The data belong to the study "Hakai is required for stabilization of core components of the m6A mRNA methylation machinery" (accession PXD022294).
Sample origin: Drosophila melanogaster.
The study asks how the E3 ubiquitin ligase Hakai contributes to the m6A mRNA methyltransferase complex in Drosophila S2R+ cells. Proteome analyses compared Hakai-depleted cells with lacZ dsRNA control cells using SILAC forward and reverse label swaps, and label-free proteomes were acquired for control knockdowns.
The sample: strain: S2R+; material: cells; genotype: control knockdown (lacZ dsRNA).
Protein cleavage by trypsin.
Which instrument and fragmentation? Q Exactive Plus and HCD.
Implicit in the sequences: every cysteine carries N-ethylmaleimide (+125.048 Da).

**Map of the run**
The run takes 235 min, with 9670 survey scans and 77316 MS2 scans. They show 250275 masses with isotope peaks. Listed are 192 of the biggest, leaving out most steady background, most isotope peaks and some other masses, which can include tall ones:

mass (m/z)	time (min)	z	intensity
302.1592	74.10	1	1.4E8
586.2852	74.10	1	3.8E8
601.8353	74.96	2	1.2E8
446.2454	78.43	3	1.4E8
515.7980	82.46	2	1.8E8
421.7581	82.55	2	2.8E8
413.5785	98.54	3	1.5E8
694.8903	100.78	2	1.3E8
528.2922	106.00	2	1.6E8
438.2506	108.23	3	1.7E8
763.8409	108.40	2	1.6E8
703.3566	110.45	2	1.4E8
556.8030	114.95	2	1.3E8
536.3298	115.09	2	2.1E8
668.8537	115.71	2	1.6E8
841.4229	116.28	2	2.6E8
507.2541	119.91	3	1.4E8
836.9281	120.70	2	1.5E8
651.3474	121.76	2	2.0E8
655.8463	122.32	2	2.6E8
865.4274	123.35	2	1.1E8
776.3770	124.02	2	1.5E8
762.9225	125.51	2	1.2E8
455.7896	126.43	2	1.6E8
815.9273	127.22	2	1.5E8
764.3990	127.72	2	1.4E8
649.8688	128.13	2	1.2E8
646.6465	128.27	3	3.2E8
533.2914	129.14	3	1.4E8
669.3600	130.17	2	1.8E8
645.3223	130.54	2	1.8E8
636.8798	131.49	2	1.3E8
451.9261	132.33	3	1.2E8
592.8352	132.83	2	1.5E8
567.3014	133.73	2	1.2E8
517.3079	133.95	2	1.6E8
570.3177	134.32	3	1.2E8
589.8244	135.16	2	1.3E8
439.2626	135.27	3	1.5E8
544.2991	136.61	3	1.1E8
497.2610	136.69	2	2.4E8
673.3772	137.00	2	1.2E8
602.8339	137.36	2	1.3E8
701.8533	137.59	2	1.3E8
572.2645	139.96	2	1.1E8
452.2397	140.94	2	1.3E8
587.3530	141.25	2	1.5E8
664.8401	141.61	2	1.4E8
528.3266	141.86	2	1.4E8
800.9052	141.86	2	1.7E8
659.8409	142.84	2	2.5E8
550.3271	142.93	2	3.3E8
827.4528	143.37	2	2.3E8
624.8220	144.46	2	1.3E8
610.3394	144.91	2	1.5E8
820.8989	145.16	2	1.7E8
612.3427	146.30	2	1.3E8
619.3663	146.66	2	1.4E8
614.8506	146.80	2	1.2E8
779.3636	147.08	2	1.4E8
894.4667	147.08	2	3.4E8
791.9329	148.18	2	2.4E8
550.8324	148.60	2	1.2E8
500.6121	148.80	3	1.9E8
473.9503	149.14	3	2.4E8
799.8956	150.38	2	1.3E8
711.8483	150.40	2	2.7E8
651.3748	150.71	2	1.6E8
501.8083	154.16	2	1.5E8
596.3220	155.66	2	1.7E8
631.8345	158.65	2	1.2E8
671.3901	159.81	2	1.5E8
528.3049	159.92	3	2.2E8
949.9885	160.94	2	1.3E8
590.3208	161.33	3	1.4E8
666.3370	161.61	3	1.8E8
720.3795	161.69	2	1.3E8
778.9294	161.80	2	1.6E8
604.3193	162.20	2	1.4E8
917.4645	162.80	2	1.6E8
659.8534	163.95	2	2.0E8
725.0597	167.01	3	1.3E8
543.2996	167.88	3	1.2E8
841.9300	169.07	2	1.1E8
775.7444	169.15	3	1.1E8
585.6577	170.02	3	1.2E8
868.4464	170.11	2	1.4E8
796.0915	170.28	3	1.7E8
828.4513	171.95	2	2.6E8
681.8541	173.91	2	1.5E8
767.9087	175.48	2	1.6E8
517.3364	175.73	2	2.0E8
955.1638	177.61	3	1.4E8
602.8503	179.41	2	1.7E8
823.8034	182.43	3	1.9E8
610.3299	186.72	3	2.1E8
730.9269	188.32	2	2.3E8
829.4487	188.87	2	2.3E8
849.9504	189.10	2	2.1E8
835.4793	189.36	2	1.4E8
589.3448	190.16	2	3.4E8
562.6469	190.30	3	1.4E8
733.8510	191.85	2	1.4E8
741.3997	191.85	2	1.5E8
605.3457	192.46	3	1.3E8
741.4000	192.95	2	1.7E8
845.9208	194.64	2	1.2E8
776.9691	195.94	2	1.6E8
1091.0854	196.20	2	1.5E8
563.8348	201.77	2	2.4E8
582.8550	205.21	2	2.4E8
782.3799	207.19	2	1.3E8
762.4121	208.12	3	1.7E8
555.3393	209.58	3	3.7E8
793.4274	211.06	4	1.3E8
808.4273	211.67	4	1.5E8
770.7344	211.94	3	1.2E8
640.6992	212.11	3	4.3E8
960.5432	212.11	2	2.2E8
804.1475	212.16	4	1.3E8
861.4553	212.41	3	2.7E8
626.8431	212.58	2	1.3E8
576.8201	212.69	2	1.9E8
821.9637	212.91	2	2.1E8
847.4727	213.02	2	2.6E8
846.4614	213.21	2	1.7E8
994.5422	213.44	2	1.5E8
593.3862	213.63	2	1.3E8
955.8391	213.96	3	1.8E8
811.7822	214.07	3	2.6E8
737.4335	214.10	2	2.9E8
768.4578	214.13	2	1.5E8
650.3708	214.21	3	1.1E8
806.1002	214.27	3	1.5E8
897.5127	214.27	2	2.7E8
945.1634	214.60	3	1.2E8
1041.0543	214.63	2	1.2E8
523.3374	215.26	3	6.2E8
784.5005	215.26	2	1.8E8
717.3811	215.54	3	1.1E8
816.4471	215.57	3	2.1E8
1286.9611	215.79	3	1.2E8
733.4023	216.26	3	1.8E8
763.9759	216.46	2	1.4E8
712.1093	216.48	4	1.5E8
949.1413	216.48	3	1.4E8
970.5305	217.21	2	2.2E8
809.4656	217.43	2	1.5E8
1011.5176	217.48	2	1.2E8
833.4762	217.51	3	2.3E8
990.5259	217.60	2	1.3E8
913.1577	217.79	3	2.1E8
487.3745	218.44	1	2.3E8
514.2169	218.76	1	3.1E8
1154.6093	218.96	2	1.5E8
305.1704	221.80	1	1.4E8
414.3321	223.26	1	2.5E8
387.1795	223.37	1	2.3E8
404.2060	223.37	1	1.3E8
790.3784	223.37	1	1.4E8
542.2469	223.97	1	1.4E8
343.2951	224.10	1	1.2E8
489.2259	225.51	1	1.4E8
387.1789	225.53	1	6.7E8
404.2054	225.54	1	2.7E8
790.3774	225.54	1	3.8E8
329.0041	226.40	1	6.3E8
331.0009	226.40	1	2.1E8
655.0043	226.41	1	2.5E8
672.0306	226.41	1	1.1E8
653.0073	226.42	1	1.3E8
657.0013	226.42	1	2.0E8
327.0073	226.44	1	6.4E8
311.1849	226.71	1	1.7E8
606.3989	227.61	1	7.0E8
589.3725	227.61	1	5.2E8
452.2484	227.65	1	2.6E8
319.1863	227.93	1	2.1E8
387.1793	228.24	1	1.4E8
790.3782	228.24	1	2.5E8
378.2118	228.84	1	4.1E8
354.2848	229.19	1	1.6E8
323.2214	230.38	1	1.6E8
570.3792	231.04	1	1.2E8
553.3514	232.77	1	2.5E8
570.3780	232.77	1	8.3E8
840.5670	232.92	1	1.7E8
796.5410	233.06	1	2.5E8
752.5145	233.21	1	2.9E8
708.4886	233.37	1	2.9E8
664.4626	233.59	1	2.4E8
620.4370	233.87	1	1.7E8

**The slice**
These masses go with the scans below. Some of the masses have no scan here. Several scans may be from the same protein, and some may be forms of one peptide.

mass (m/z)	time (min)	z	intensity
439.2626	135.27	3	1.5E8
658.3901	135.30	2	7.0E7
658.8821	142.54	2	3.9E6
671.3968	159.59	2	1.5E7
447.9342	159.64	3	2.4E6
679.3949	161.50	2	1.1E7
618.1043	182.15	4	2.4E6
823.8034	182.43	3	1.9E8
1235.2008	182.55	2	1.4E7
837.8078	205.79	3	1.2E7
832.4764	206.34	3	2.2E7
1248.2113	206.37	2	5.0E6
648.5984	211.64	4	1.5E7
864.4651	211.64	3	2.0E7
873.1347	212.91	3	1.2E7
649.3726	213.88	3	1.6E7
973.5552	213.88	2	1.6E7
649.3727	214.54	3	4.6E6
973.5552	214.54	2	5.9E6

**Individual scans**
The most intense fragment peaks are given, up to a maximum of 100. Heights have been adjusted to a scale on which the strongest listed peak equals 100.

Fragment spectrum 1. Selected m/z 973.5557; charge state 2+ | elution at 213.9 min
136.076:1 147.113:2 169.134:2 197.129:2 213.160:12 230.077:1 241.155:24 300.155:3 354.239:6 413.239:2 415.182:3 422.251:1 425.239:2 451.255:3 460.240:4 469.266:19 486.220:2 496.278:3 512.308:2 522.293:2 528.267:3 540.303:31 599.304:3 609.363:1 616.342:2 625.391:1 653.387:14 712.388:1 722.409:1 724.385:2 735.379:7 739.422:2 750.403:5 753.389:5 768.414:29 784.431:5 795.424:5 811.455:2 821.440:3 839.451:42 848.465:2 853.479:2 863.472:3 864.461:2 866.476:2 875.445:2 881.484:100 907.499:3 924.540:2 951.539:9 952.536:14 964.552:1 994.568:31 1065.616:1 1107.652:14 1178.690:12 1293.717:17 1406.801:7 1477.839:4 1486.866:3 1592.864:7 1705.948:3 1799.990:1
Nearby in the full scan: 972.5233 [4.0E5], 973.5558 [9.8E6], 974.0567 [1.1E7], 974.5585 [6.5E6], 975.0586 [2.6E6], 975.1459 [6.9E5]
Ion assignments:
147.11 → y1
460.24 → y4
616.34 → y5
784.43 → y7
881.48 → y8
994.57 → y9
1107.65 → y10
1178.69 → y11
1293.72 → y12
1406.80 → y13
1477.84 → y14
739.42 → y14++
1592.86 → y15
1705.95 → y16
853.48 → y16++
241.16 → b2
354.24 → b3
469.27 → b4
540.30 → b5
653.39 → b6
768.41 → b7
839.45 → b8
952.54 → b9
1065.62 → b10
1486.87 → b14
1799.99 → b17
863.47 → y8-H2O
864.46 → y8-NH3
451.26 → b4-H2O
522.29 → b5-H2O
750.40 → b7-H2O
821.44 → b8-H2O
213.16 → a2
512.31 → a5
625.39 → a6
811.46 → a8
924.54 → a9
964.55 → prec-H2O++
300.16 → IDA internal
413.24 → LIDA internal
415.18 → DALD internal
422.25 → PPAR internal
Hits:
- [Delta:H(2)C(2)]-TLIDALDAILPPARPTDK	very likely

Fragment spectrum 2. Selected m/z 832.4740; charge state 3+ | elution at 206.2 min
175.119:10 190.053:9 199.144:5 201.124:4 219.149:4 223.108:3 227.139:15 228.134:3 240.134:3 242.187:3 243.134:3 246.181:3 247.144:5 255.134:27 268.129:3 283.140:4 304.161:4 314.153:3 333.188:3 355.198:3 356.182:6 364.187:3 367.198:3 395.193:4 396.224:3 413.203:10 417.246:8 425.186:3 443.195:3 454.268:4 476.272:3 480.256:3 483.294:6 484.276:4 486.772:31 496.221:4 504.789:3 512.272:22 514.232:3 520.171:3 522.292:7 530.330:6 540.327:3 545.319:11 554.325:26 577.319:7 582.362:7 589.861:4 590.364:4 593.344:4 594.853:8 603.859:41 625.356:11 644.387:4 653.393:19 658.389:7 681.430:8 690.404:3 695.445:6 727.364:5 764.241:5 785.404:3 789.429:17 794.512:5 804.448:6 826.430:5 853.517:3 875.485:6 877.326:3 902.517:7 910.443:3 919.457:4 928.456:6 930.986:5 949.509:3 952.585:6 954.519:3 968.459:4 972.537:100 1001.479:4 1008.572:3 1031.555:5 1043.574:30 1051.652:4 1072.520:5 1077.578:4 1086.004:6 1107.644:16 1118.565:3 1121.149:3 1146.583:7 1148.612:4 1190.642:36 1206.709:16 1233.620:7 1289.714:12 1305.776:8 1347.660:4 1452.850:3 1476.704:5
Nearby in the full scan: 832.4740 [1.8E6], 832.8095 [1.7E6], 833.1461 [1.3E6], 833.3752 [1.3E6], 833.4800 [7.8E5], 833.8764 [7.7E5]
Ion assignments:
246.18 → y2
476.27 → y4
577.32 → y5
690.40 → y6
804.45 → y7
875.49 → y8
972.54 → y9
486.77 → y9++
1043.57 → y10
522.29 → y10++
1190.64 → y11
1289.71 → y12
1121.15 → y22++
255.13 → b2
356.18 → b3
413.20 → b4
512.27 → b5
625.36 → b6
454.27 → b9++
1008.57 → b10
504.79 → b10++
1107.64 → b11
554.33 → b11++
1206.71 → b12
603.86 → b12++
1305.78 → b13
653.39 → b13++
1452.85 → b14
954.52 → y9-H2O
395.19 → b4-H2O
417.25 → b8-NH3++
545.32 → b11-H2O++
594.85 → b12-H2O++
644.39 → b13-H2O++
227.14 → a2
484.28 → a5
199.14 → VV internal
201.12 → TV internal
219.15 → VF-CO internal
228.13 → NI internal
240.13 → APA internal
242.19 → LK internal
247.14 → VF internal
283.14 → PAN internal
355.20 → PGTV internal
396.22 → PANI internal
Hits:
- [Delta:H(2)C(2)]-VETGVLKPGTVVVFAPANITTEVK	very likely

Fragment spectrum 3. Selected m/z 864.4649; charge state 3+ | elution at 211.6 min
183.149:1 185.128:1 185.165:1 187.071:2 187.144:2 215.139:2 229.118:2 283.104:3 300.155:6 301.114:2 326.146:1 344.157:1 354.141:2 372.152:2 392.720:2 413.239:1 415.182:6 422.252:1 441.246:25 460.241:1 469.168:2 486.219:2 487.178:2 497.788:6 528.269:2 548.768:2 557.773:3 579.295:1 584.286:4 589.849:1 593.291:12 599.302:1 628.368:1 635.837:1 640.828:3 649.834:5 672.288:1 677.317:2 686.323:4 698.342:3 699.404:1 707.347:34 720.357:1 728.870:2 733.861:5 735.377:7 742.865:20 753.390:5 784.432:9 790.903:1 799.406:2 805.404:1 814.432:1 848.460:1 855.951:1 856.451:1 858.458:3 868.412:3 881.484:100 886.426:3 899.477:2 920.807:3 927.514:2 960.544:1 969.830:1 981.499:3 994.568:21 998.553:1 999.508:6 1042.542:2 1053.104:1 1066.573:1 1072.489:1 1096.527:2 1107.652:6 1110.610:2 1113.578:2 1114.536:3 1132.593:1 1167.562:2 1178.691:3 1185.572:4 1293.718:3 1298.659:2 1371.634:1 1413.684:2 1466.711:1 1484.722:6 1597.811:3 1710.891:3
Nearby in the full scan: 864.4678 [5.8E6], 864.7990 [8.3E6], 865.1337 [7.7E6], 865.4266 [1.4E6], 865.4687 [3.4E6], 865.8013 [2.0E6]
Against scan 1, the neutral mass is about 645.28 Da heavier. Shared peaks include scan 1's y4, y7, y8, y9, y10, y11 and y12. Shifted by that mass: that scan's b2 to 886.43 (b9 here), b3 to 999.51 (b10 here), b4 to 1114.54 (b11 here), b5 to 1185.57 (b12 here), b6 to 1298.66 (b13 here).
Ion assignments:
460.24 → y4
784.43 → y7
392.72 → y7++
881.48 → y8
441.25 → y8++
994.57 → y9
497.79 → y9++
1107.65 → y10
1178.69 → y11
589.85 → y11++
1293.72 → y12
960.54 → y18++
1053.10 → y20++
1110.61 → y21++
187.07 → b2
301.11 → b3
372.15 → b4
487.18 → b5
672.29 → b7
886.43 → b9
999.51 → b10
1114.54 → b11
557.77 → b11++
1185.57 → b12
593.29 → b12++
1298.66 → b13
649.83 → b13++
1413.68 → b14
707.35 → b14++
1484.72 → b15
742.87 → b15++
1597.81 → b16
799.41 → b16++
1710.89 → b17
855.95 → b17++
1066.57 → b21++
283.10 → b3-H2O
354.14 → b4-H2O
469.17 → b5-H2O
868.41 → b9-H2O
981.50 → b10-H2O
1096.53 → b11-H2O
548.77 → b11-H2O++
1167.56 → b12-H2O
584.29 → b12-H2O++
640.83 → b13-H2O++
698.34 → b14-H2O++
1466.71 → b15-H2O
733.86 → b15-H2O++
344.16 → a4
858.46 → prec-H2O+++
185.13 → AL internal
187.14 → TL-CO internal
215.14 → TL internal
229.12 → ID internal
300.16 → IDA internal
413.24 → LIDA internal
415.18 → DALD internal
422.25 → PPAR internal
856.45 → b17++ M+1
Hits:
- EGNADGKTLIDALDAILPPARPTDK	near certain

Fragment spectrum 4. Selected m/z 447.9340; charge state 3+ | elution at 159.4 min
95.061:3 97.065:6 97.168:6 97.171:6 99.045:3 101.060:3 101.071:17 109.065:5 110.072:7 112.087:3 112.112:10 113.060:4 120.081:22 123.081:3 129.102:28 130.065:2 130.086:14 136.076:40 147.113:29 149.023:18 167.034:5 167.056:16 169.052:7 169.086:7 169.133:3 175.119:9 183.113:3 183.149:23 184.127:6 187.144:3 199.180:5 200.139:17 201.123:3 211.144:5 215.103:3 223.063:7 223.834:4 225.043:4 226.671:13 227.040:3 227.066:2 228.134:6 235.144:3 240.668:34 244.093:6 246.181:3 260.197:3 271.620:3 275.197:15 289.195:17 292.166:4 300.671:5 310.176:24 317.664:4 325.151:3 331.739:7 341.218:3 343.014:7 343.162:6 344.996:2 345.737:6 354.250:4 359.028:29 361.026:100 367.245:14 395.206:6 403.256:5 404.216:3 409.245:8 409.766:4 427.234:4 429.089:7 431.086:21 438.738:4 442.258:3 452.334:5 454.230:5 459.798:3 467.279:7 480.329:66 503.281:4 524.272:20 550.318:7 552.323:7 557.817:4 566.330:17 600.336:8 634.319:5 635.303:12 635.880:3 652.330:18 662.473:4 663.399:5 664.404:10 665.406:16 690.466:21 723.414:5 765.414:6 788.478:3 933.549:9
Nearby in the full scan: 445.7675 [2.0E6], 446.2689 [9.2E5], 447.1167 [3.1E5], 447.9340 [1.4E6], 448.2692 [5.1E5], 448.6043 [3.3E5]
Ion assignments: -
Hits: unidentified

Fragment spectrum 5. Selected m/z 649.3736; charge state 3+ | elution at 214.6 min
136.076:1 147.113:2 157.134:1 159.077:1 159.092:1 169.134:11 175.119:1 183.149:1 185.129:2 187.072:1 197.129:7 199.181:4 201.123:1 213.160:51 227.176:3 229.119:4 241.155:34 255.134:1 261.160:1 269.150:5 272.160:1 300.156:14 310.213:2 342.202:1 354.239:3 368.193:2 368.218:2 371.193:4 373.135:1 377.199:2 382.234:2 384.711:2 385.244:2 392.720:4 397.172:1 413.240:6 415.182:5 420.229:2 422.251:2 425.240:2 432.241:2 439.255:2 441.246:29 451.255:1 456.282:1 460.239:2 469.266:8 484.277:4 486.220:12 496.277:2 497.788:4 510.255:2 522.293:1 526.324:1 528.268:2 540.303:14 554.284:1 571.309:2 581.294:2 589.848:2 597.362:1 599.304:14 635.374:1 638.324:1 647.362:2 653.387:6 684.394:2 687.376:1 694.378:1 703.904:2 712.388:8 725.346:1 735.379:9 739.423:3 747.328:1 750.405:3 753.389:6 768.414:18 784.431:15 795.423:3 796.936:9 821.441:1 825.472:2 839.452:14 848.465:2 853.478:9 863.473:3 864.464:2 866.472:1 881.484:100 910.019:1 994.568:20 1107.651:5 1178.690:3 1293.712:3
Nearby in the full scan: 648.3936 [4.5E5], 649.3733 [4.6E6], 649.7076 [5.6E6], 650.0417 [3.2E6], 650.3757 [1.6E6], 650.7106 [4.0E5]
The same neutral mass as scan 1, at another charge. Shared peaks include scan 1's y7, y8, y9, y10, y11, y12, y14++ and y16++.
Ion assignments:
147.11 → y1
460.24 → y4
687.38 → y6
784.43 → y7
392.72 → y7++
881.48 → y8
441.25 → y8++
994.57 → y9
497.79 → y9++
1107.65 → y10
1178.69 → y11
589.85 → y11++
1293.71 → y12
647.36 → y12++
703.90 → y13++
739.42 → y14++
796.94 → y15++
853.48 → y16++
910.02 → y17++
241.16 → b2
354.24 → b3
469.27 → b4
540.30 → b5
653.39 → b6
768.41 → b7
839.45 → b8
863.47 → y8-H2O
864.46 → y8-NH3
432.24 → y8-H2O++
451.26 → b4-H2O
522.29 → b5-H2O
635.37 → b6-H2O
750.41 → b7-H2O
821.44 → b8-H2O
213.16 → a2
157.13 → AL-CO internal
159.08 → DA-CO internal
185.13 → AL internal
187.07 → DA internal
199.18 → LI-CO internal
201.12 → ID-CO internal
227.18 → LI internal
229.12 → ID internal
300.16 → IDA internal
342.20 → LID internal
371.19 → ALDA internal
413.24 → LIDA internal
415.18 → DALD internal
422.25 → PPAR internal
638.32 → PARPTD internal
Hits:
- [Delta:H(2)C(2)]-TLIDALDAILPPARPTDK	very likely

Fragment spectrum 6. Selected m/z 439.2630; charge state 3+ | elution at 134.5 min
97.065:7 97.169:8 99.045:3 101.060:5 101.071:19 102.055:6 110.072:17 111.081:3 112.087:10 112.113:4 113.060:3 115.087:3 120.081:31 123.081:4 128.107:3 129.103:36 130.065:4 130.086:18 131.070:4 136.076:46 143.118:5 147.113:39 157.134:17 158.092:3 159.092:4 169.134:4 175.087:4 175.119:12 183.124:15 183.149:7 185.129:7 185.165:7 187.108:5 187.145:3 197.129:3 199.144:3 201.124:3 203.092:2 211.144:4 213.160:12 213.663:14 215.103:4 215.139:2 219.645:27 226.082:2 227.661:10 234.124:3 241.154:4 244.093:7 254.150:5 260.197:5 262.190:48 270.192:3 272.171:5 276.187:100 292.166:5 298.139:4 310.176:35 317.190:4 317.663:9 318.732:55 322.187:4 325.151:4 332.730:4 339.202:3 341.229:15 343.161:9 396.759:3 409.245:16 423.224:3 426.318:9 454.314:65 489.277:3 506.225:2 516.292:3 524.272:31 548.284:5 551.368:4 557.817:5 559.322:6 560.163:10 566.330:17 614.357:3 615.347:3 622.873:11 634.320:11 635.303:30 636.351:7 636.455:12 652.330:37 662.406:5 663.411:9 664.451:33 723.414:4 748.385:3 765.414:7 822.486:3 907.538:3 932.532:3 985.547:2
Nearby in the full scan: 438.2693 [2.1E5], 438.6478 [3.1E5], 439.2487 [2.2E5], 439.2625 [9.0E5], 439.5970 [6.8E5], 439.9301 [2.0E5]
Ion assignments:
147.11 → y1
310.18 → y2
409.25 → y3
524.27 → y4
652.33 → y5
765.41 → y6
566.33 → y9++
622.87 → y10++
185.13 → b2
341.23 → b3
454.31 → b4
227.66 → b4++
551.37 → b5
276.19 → b5++
664.45 → b6
332.73 → b6++
396.76 → b7++
907.54 → b8
129.10 → y1-H2O
130.09 → y1-NH3
292.17 → y2-H2O
634.32 → y5-H2O
635.30 → y5-NH3
317.66 → y5-H2O++
748.39 → y6-NH3
423.22 → y7-NH3++
557.82 → y9-NH3++
614.36 → y10-NH3++
157.13 → a2
426.32 → a4
636.46 → a6
183.15 → LP-CO internal
187.11 → DV-CO internal
211.14 → LP internal
215.10 → DV internal
244.09 → QD internal
270.19 → LR internal
339.20 → PLQ internal
343.16 → QDV internal
506.23 → QDVY internal
101.07 → Q immonium
112.09 → R-NH3 immonium
136.08 → Y immonium
Hits:
- ALRLPLQDVYK	near certain

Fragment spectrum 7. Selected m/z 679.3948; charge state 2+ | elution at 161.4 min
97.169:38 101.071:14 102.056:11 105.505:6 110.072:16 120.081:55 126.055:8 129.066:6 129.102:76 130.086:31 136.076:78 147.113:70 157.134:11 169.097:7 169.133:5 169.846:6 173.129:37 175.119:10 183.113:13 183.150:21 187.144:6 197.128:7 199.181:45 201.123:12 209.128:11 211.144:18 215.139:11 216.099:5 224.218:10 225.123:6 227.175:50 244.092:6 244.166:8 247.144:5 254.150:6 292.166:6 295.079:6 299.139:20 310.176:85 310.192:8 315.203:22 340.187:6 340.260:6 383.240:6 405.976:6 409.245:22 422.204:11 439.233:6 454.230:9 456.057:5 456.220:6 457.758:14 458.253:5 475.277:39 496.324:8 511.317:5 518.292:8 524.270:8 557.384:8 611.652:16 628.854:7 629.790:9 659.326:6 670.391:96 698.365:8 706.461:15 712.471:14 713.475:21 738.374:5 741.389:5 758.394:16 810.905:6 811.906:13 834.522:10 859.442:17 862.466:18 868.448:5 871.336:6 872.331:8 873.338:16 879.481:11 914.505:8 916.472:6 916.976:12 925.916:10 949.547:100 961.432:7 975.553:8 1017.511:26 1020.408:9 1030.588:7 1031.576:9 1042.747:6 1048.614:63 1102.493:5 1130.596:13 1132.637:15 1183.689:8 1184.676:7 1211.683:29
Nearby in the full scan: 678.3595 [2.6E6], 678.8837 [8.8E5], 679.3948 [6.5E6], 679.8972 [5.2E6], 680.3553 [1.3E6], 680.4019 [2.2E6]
Relative to scan 6, this peptide measures about 42.01 Da heavier. Recurring here: that scan's y1, y2, y3 and y4. Moved by the same mass: scan 6's b3 to 383.24, b4 to 496.32, b6 to 706.46, b8 to 949.55.
Ion assignments:
147.11 → y1
310.18 → y2
409.25 → y3
524.27 → y4
862.47 → y7
975.55 → y8
383.24 → b3
496.32 → b4
706.46 → b6
834.52 → b7
949.55 → b8
475.28 → b8++
1048.61 → b9
1211.68 → b10
129.10 → y1-H2O
130.09 → y1-NH3
292.17 → y2-H2O
209.13 → b2-H2O
1183.69 → a10
670.39 → prec-H2O++
183.15 → LP-CO internal
211.14 → LP internal
216.10 → QD-CO internal
244.09 → QD internal
454.23 → PLQD internal
101.07 → Q immonium
136.08 → Y immonium
Hits:
- [Acetyl]-ALRLPLQDVYK	toss-up

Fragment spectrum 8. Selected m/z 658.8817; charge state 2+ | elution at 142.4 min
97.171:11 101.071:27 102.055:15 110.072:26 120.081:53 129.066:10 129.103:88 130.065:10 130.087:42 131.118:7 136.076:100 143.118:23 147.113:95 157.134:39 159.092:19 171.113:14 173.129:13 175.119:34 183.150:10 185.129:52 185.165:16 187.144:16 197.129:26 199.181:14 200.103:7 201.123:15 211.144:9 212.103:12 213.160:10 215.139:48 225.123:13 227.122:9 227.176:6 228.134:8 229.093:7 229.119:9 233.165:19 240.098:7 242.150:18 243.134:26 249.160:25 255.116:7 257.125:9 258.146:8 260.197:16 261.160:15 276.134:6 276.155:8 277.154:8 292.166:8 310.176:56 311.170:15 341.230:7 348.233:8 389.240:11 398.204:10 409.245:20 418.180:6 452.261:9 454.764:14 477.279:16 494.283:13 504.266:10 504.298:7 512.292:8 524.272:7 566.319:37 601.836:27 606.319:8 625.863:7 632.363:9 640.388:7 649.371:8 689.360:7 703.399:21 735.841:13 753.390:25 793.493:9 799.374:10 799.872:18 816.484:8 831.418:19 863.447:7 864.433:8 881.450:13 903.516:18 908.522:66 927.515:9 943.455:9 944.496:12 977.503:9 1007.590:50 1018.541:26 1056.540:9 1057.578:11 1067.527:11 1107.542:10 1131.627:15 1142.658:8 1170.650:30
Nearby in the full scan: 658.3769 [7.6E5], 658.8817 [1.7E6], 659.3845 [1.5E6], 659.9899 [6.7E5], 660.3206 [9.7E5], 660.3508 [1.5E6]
Compared with scan 6, this peptide measures about 0.98 Da heavier. Shared peaks include that scan's b2, b3, y1, y2, y3 and y4. Moved by the same mass: that scan's b8 to 908.52.
Ion assignments:
147.11 → y1
310.18 → y2
409.25 → y3
524.27 → y4
863.45 → y7
185.13 → b2
341.23 → b3
793.49 → b7
908.52 → b8
454.76 → b8++
1007.59 → b9
504.30 → b9++
1170.65 → b10
129.10 → y1-H2O
130.09 → y1-NH3
292.17 → y2-H2O
157.13 → a2
1142.66 → a10
136.08 → Y immonium
Hits:
- ALRLPLQ[Deamidated]DVYK	very likely

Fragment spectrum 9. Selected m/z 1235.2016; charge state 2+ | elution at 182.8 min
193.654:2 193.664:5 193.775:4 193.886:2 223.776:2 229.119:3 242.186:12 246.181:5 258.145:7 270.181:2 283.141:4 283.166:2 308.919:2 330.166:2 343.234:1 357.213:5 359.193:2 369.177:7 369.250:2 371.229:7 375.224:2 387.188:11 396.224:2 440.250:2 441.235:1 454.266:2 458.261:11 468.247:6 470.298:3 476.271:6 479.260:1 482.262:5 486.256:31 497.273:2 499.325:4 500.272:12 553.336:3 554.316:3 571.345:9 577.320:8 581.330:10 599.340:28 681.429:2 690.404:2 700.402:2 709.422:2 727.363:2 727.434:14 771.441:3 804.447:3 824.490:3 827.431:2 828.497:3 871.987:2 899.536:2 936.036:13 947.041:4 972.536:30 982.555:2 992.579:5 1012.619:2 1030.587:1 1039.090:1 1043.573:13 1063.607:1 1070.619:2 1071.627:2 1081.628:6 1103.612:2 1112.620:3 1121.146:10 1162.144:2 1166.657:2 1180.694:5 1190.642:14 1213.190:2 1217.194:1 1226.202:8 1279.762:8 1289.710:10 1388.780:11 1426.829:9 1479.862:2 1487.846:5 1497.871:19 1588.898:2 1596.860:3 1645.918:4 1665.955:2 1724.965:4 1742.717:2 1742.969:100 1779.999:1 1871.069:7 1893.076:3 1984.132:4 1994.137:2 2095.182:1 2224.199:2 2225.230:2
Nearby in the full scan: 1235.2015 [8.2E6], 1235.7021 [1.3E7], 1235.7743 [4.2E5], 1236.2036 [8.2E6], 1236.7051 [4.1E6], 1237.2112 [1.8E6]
Against scan 2, this peptide measures about 26.01 Da lighter. Recurring here: scan 2's y5, y6, y7, y9, y10, y11, y12 and y22++. Moved by the same mass: that scan's b2 to 229.12, b3 to 330.17, b4 to 387.19, b5 to 486.26, b6 to 599.34.
Ion assignments:
246.18 → y2
375.22 → y3
476.27 → y4
577.32 → y5
690.40 → y6
804.45 → y7
972.54 → y9
1043.57 → y10
1190.64 → y11
1289.71 → y12
1388.78 → y13
1487.85 → y14
1588.90 → y15
1645.92 → y16
1742.97 → y17
871.99 → y17++
1871.07 → y18
936.04 → y18++
1984.13 → y19
992.58 → y19++
1070.62 → y21++
1121.15 → y22++
229.12 → b2
330.17 → b3
387.19 → b4
486.26 → b5
599.34 → b6
727.43 → b7
824.49 → b8
982.56 → b10
1081.63 → b11
1180.69 → b12
1279.76 → b13
1426.83 → b14
1497.87 → b15
1665.96 → b17
1780.00 → b18
1893.08 → b19
947.04 → b19++
1994.14 → b20
2095.18 → b21
1112.62 → b22++
1162.14 → b23++
357.21 → y3-H2O
458.26 → y4-H2O
1724.97 → y17-H2O
369.18 → b4-H2O
468.25 → b5-H2O
581.33 → b6-H2O
709.42 → b7-H2O
1063.61 → b11-H2O
1479.86 → b15-H2O
1039.09 → b21-H2O++
1103.61 → b22-H2O++
359.19 → a4
571.35 → a6
1226.20 → prec-H2O++
242.19 → LK internal
258.15 → TGV internal
270.18 → GVL internal
283.14 → PAN internal
371.23 → TGVL internal
396.22 → PANI internal
454.27 → PGTVV internal
497.27 → PANIT internal
553.34 → PGTVVV internal
Hits:
- VETGVLKPGTVVVFAPANITTEVK	near certain

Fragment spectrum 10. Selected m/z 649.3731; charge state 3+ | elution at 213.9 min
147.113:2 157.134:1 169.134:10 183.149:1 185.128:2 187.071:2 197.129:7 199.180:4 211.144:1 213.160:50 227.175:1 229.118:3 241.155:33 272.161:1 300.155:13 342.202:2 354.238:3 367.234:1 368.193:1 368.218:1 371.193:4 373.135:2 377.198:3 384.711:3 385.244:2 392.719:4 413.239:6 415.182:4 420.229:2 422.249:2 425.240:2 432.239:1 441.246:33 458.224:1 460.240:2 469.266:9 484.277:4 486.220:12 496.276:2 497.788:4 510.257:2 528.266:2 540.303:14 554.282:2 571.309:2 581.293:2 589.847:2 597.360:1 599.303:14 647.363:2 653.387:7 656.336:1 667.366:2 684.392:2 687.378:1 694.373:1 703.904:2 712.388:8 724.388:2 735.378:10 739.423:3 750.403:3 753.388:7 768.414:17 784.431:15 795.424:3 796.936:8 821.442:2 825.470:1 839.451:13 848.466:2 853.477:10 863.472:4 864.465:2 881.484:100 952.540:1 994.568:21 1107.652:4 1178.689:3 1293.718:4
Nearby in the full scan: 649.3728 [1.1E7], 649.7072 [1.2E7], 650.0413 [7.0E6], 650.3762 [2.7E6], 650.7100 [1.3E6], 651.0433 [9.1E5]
The same neutral mass as scan 1, in a different charge state and at about the same time. Recurring here: that scan's y7, y8, y9, y10, y11, y12, y14++ and y16++.
Ion assignments:
147.11 → y1
460.24 → y4
687.38 → y6
784.43 → y7
392.72 → y7++
881.48 → y8
441.25 → y8++
994.57 → y9
497.79 → y9++
1107.65 → y10
1178.69 → y11
589.85 → y11++
1293.72 → y12
647.36 → y12++
703.90 → y13++
739.42 → y14++
796.94 → y15++
853.48 → y16++
241.16 → b2
354.24 → b3
469.27 → b4
540.30 → b5
653.39 → b6
768.41 → b7
839.45 → b8
952.54 → b9
863.47 → y8-H2O
864.47 → y8-NH3
432.24 → y8-H2O++
750.40 → b7-H2O
821.44 → b8-H2O
213.16 → a2
157.13 → AL-CO internal
183.15 → LP-CO internal
185.13 → AL internal
187.07 → DA internal
199.18 → LI-CO internal
211.14 → LP internal
227.18 → LI internal
229.12 → ID internal
300.16 → IDA internal
342.20 → LID internal
371.19 → ALDA internal
413.24 → LIDA internal
415.18 → DALD internal
422.25 → PPAR internal
Hits:
- [Delta:H(2)C(2)]-TLIDALDAILPPARPTDK	very likely

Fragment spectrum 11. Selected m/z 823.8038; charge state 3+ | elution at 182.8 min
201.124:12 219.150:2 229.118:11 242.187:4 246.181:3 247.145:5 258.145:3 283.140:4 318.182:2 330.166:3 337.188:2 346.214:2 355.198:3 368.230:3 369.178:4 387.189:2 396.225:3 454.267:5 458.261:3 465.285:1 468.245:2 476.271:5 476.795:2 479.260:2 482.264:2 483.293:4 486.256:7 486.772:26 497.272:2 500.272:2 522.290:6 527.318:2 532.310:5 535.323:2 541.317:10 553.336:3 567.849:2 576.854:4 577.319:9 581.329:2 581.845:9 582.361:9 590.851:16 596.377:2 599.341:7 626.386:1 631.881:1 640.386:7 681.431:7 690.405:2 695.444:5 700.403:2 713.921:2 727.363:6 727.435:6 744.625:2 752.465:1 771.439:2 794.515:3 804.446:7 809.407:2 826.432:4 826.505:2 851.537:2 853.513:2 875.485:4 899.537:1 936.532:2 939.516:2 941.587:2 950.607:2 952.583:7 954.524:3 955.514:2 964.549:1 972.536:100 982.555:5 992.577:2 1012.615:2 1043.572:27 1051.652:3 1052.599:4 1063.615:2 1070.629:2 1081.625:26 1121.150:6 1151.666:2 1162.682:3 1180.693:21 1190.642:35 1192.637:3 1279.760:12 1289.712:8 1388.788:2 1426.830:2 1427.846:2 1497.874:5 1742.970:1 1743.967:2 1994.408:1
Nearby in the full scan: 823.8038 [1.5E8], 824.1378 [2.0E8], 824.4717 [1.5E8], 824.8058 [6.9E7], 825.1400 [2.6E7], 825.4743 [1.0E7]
The same neutral mass as scan 9, at another charge and at about the same time. The peaks in common include scan 9's y10, y11, y12, y13, y17, y19++, y21++ and y22++.
Ion assignments:
246.18 → y2
476.27 → y4
577.32 → y5
690.41 → y6
804.45 → y7
875.49 → y8
972.54 → y9
486.77 → y9++
1043.57 → y10
522.29 → y10++
1190.64 → y11
1289.71 → y12
1388.79 → y13
1742.97 → y17
992.58 → y19++
1070.63 → y21++
1121.15 → y22++
229.12 → b2
330.17 → b3
387.19 → b4
486.26 → b5
599.34 → b6
727.44 → b7
982.56 → b10
1081.63 → b11
541.32 → b11++
1180.69 → b12
590.85 → b12++
1279.76 → b13
640.39 → b13++
1426.83 → b14
713.92 → b14++
1497.87 → b15
458.26 → y4-H2O
954.52 → y9-H2O
955.51 → y9-NH3
369.18 → b4-H2O
468.25 → b5-H2O
581.33 → b6-H2O
964.55 → b10-H2O
1063.62 → b11-H2O
532.31 → b11-H2O++
1162.68 → b12-H2O
581.85 → b12-H2O++
201.12 → a2
219.15 → VF-CO internal
242.19 → LK internal
247.15 → VF internal
258.15 → TGV internal
283.14 → PAN internal
318.18 → VFA internal
346.21 → VVF internal
355.20 → PGTV internal
396.23 → PANI internal
454.27 → PGTVV internal
497.27 → PANIT internal
553.34 → PGTVVV internal
1427.85 → b14 M+1
1743.97 → y17 M+1
Hits:
- VETGVLKPGTVVVFAPANITTEVK	near certain

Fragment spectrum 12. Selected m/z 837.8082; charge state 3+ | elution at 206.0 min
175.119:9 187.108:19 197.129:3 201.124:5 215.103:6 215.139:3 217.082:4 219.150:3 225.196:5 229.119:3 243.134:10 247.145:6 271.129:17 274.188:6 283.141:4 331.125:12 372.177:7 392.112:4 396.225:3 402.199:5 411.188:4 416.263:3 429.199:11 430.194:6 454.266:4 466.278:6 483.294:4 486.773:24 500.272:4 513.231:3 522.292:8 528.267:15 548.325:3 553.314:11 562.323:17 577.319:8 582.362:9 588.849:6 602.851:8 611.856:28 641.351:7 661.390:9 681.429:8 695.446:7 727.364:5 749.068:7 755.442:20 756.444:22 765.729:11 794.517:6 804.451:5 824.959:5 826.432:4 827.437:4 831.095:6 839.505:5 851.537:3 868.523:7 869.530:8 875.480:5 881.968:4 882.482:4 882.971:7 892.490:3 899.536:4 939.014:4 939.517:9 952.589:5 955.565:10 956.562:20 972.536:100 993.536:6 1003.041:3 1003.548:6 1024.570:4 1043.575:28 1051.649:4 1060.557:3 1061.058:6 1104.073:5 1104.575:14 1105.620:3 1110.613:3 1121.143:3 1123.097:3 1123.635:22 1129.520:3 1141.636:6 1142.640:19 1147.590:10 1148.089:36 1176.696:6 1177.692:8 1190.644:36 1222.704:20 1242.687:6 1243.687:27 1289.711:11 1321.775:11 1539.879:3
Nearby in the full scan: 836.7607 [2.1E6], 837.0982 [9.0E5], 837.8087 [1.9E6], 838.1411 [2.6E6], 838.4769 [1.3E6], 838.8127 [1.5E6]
Relative to scan 11, this peptide measures about 42.01 Da heavier. Recurring here: scan 11's y8, y9, y9++, y10, y10++, y11, y12 and y22++. Shifted by that mass: scan 11's b2 to 271.13, b3 to 372.18, b4 to 429.20, b5 to 528.27, b6 to 641.35.
Ion assignments:
577.32 → y5
804.45 → y7
875.48 → y8
972.54 → y9
486.77 → y9++
1043.58 → y10
522.29 → y10++
1190.64 → y11
1289.71 → y12
1121.14 → y22++
271.13 → b2
372.18 → b3
429.20 → b4
528.27 → b5
641.35 → b6
1024.57 → b10
1123.64 → b11
562.32 → b11++
1222.70 → b12
611.86 → b12++
1321.78 → b13
661.39 → b13++
1539.88 → b15
411.19 → b4-H2O
1105.62 → b11-H2O
553.31 → b11-H2O++
602.85 → b12-H2O++
243.13 → a2
500.27 → a5
197.13 → IT-H2O internal
201.12 → TV internal
215.14 → IT internal
219.15 → VF-CO internal
229.12 → EV internal
247.15 → VF internal
283.14 → PAN internal
396.23 → PANI internal
454.27 → PGTVV internal
Hits:
- [Acetyl]-VETGVLKPGTVVVFAPANITTEVK	likely

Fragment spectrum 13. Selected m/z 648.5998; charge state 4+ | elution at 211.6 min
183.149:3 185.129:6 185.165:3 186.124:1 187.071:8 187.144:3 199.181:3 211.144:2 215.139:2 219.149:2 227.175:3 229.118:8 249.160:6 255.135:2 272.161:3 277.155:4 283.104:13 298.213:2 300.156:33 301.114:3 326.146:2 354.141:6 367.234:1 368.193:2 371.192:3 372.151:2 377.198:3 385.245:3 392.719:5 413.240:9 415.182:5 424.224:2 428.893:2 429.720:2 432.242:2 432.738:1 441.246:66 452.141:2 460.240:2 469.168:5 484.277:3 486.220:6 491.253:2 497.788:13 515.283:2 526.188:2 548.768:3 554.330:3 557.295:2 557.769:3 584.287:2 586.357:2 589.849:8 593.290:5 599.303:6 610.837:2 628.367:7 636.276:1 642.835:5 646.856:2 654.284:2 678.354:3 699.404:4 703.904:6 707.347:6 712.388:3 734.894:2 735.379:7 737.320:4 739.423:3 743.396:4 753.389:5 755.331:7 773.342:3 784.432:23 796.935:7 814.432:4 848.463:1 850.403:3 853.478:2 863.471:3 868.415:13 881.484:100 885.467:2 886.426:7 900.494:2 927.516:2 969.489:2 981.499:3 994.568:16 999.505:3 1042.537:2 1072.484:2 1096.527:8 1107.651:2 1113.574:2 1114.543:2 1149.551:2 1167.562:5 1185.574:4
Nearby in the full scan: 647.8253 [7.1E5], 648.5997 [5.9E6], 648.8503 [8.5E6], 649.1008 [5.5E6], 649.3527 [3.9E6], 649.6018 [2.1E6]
Same neutral mass as scan 3, in a different charge state and at about the same time. The peaks in common include scan 3's y7, y7++, y8, y8++, y9, y9++, y10 and y11++.
Ion assignments:
460.24 → y4
784.43 → y7
392.72 → y7++
881.48 → y8
441.25 → y8++
994.57 → y9
497.79 → y9++
1107.65 → y10
554.33 → y10++
589.85 → y11++
703.90 → y13++
739.42 → y14++
796.94 → y15++
853.48 → y16++
187.07 → b2
301.11 → b3
372.15 → b4
773.34 → b8
886.43 → b9
999.51 → b10
1114.54 → b11
557.77 → b11++
1185.57 → b12
593.29 → b12++
707.35 → b14++
863.47 → y8-H2O
432.24 → y8-H2O++
283.10 → b3-H2O
354.14 → b4-H2O
469.17 → b5-H2O
526.19 → b6-H2O
654.28 → b7-H2O
755.33 → b8-H2O
868.42 → b9-H2O
981.50 → b10-H2O
491.25 → b10-H2O++
1096.53 → b11-H2O
548.77 → b11-H2O++
1167.56 → b12-H2O
584.29 → b12-H2O++
183.15 → LP-CO internal
185.13 → AL internal
186.12 → GK internal
187.14 → TL-CO internal
199.18 → LI-CO internal
211.14 → LP internal
215.14 → TL internal
227.18 → LI internal
229.12 → ID internal
298.21 → AIL internal
300.16 → IDA internal
371.19 → ALDA internal
413.24 → LIDA internal
415.18 → DALD internal
Hits:
- EGNADGKTLIDALDAILPPARPTDK	near certain

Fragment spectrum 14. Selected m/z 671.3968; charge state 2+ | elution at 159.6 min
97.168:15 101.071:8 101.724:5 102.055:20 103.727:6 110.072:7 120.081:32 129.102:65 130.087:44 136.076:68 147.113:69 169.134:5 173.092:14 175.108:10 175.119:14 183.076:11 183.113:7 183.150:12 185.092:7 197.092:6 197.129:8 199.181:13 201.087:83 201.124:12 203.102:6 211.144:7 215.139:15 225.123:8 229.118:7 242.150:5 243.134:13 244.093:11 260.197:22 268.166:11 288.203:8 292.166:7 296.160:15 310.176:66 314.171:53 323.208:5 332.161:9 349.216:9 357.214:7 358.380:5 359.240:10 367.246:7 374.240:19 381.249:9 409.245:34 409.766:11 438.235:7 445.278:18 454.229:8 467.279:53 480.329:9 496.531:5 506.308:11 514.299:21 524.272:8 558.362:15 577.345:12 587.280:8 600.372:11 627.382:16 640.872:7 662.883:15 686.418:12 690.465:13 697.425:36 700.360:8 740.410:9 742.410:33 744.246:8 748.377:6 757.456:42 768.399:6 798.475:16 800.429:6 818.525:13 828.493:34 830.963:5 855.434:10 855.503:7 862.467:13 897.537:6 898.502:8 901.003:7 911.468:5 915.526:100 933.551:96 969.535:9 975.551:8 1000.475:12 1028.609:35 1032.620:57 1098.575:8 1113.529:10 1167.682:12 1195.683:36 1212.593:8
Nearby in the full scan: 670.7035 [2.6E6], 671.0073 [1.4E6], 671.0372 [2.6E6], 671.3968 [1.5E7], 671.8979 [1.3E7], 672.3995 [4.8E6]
Ion assignments: -
Hits: no peptide assigned

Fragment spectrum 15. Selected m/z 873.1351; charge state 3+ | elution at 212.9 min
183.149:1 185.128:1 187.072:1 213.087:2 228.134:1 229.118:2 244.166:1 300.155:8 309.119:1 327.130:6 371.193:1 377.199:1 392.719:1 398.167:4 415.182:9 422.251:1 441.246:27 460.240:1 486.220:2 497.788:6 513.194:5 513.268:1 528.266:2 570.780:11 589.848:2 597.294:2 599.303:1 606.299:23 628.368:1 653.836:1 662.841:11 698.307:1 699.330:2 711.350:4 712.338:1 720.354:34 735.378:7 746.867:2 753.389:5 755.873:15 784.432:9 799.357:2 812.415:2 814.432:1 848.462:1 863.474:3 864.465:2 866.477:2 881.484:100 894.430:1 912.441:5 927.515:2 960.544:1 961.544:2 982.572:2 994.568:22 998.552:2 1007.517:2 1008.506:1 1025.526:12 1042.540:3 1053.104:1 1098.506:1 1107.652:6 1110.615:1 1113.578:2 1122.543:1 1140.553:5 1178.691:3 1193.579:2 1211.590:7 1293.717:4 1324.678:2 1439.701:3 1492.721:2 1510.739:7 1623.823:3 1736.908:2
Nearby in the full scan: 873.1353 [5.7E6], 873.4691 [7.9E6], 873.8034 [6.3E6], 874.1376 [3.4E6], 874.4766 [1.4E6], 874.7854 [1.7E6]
Relative to scan 3, this peptide measures about 26.01 Da heavier. Recurring here: scan 3's y9++, y10, y11, y11++, y12, y18++, y20++ and y21++. Shifted by that mass: scan 3's b2 to 213.09, b3 to 327.13, b4 to 398.17, b5 to 513.19, b7 to 698.31.
Ion assignments:
460.24 → y4
784.43 → y7
392.72 → y7++
881.48 → y8
441.25 → y8++
994.57 → y9
497.79 → y9++
1107.65 → y10
1178.69 → y11
589.85 → y11++
1293.72 → y12
960.54 → y18++
1053.10 → y20++
1110.62 → y21++
213.09 → b2
327.13 → b3
398.17 → b4
513.19 → b5
698.31 → b7
799.36 → b8
912.44 → b9
1025.53 → b10
513.27 → b10++
1140.55 → b11
570.78 → b11++
1211.59 → b12
606.30 → b12++
1324.68 → b13
662.84 → b13++
1439.70 → b14
720.35 → b14++
1510.74 → b15
755.87 → b15++
1623.82 → b16
812.42 → b16++
1736.91 → b17
863.47 → y8-H2O
864.47 → y8-NH3
309.12 → b3-H2O
894.43 → b9-H2O
1007.52 → b10-H2O
1008.51 → b10-NH3
1122.54 → b11-H2O
1193.58 → b12-H2O
597.29 → b12-H2O++
653.84 → b13-H2O++
711.35 → b14-H2O++
1492.72 → b15-H2O
746.87 → b15-H2O++
185.13 → AL internal
187.07 → AD internal
229.12 → ID internal
300.16 → IDA internal
371.19 → ALDA internal
415.18 → DALD internal
422.25 → PPAR internal
Hits:
- [Delta:H(2)C(2)]-EGNADGKTLIDALDAILPPARPTDK	toss-up

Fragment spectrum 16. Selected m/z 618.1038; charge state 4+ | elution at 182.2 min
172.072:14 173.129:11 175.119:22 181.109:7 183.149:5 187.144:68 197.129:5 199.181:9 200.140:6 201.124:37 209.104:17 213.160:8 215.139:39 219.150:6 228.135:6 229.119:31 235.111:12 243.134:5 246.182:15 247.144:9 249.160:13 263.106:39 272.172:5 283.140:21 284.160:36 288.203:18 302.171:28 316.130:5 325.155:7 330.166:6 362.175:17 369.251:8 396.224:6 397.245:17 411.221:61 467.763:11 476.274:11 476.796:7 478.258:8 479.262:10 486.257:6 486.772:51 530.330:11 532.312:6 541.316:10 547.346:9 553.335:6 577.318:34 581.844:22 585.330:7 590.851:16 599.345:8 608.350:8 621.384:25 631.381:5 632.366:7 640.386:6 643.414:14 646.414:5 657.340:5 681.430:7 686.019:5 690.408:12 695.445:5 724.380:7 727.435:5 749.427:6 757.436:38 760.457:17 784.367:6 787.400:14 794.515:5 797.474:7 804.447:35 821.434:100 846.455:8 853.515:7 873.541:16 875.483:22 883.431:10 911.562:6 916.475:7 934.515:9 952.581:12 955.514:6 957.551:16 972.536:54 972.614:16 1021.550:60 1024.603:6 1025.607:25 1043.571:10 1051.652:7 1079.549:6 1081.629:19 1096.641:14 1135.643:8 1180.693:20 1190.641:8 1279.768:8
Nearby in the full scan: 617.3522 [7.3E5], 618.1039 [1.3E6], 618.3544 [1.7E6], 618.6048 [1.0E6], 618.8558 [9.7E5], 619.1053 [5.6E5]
The same neutral mass as scan 9, in a different charge state. The peaks in common include that scan's y2, y4, y5, y6, y7, y9, y10 and y11.
Ion assignments:
246.18 → y2
476.27 → y4
577.32 → y5
690.41 → y6
804.45 → y7
875.48 → y8
972.54 → y9
486.77 → y9++
1043.57 → y10
1190.64 → y11
229.12 → b2
330.17 → b3
486.26 → b5
599.35 → b6
727.44 → b7
1081.63 → b11
541.32 → b11++
1180.69 → b12
590.85 → b12++
1279.77 → b13
640.39 → b13++
955.51 → y9-NH3
478.26 → y9-NH3++
532.31 → b11-H2O++
581.84 → b12-H2O++
631.38 → b13-H2O++
201.12 → a2
302.17 → a3
283.14 → PAN internal
396.22 → PANI internal
553.34 → PGTVVV internal
Hits:
- VETGVLKPGTVVVFAPANITTEVK	near certain

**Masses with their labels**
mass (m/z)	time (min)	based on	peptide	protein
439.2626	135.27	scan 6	ALRLPLQDVYK	eEF1alpha1
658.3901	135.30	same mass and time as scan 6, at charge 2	ALRLPLQDVYK	eEF1alpha1
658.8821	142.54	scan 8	ALRLPLQ[Deamidated]DVYK	eEF1alpha1
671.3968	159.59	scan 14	unknown	-
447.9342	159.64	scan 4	unknown	-
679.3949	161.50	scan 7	[Acetyl]-ALRLPLQDVYK (uncertain)	eEF1alpha1, if the peptide is right
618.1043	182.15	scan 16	VETGVLKPGTVVVFAPANITTEVK	eEF1alpha1
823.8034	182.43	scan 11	VETGVLKPGTVVVFAPANITTEVK	eEF1alpha1
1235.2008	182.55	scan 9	VETGVLKPGTVVVFAPANITTEVK	eEF1alpha1
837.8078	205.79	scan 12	[Acetyl]-VETGVLKPGTVVVFAPANITTEVK (uncertain)	eEF1alpha1, if the peptide is right
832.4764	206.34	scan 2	[Delta:H(2)C(2)]-VETGVLKPGTVVVFAPANITTEVK	eEF1alpha1
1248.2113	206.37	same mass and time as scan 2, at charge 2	[Delta:H(2)C(2)]-VETGVLKPGTVVVFAPANITTEVK	eEF1alpha1
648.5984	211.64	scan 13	EGNADGKTLIDALDAILPPARPTDK	eEF1alpha1
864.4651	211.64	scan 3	EGNADGKTLIDALDAILPPARPTDK	eEF1alpha1
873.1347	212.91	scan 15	[Delta:H(2)C(2)]-EGNADGKTLIDALDAILPPARPTDK (uncertain)	eEF1alpha1, if the peptide is right
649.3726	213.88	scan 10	[Delta:H(2)C(2)]-TLIDALDAILPPARPTDK	eEF1alpha1
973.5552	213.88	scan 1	[Delta:H(2)C(2)]-TLIDALDAILPPARPTDK	eEF1alpha1
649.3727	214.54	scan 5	[Delta:H(2)C(2)]-TLIDALDAILPPARPTDK	eEF1alpha1
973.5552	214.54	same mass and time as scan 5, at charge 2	[Delta:H(2)C(2)]-TLIDALDAILPPARPTDK	eEF1alpha1

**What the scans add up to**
- Scans 1, 2, 3, 5, 6, 8, 9, 10, 11, 13 and 16: 4 peptides of Elongation factor 1-alpha 1 (eEF1alpha1, P08736). These scans cover residues 220-255 and 267-290 of its 463 residues. Scans 7, 12 and 15 may belong here too.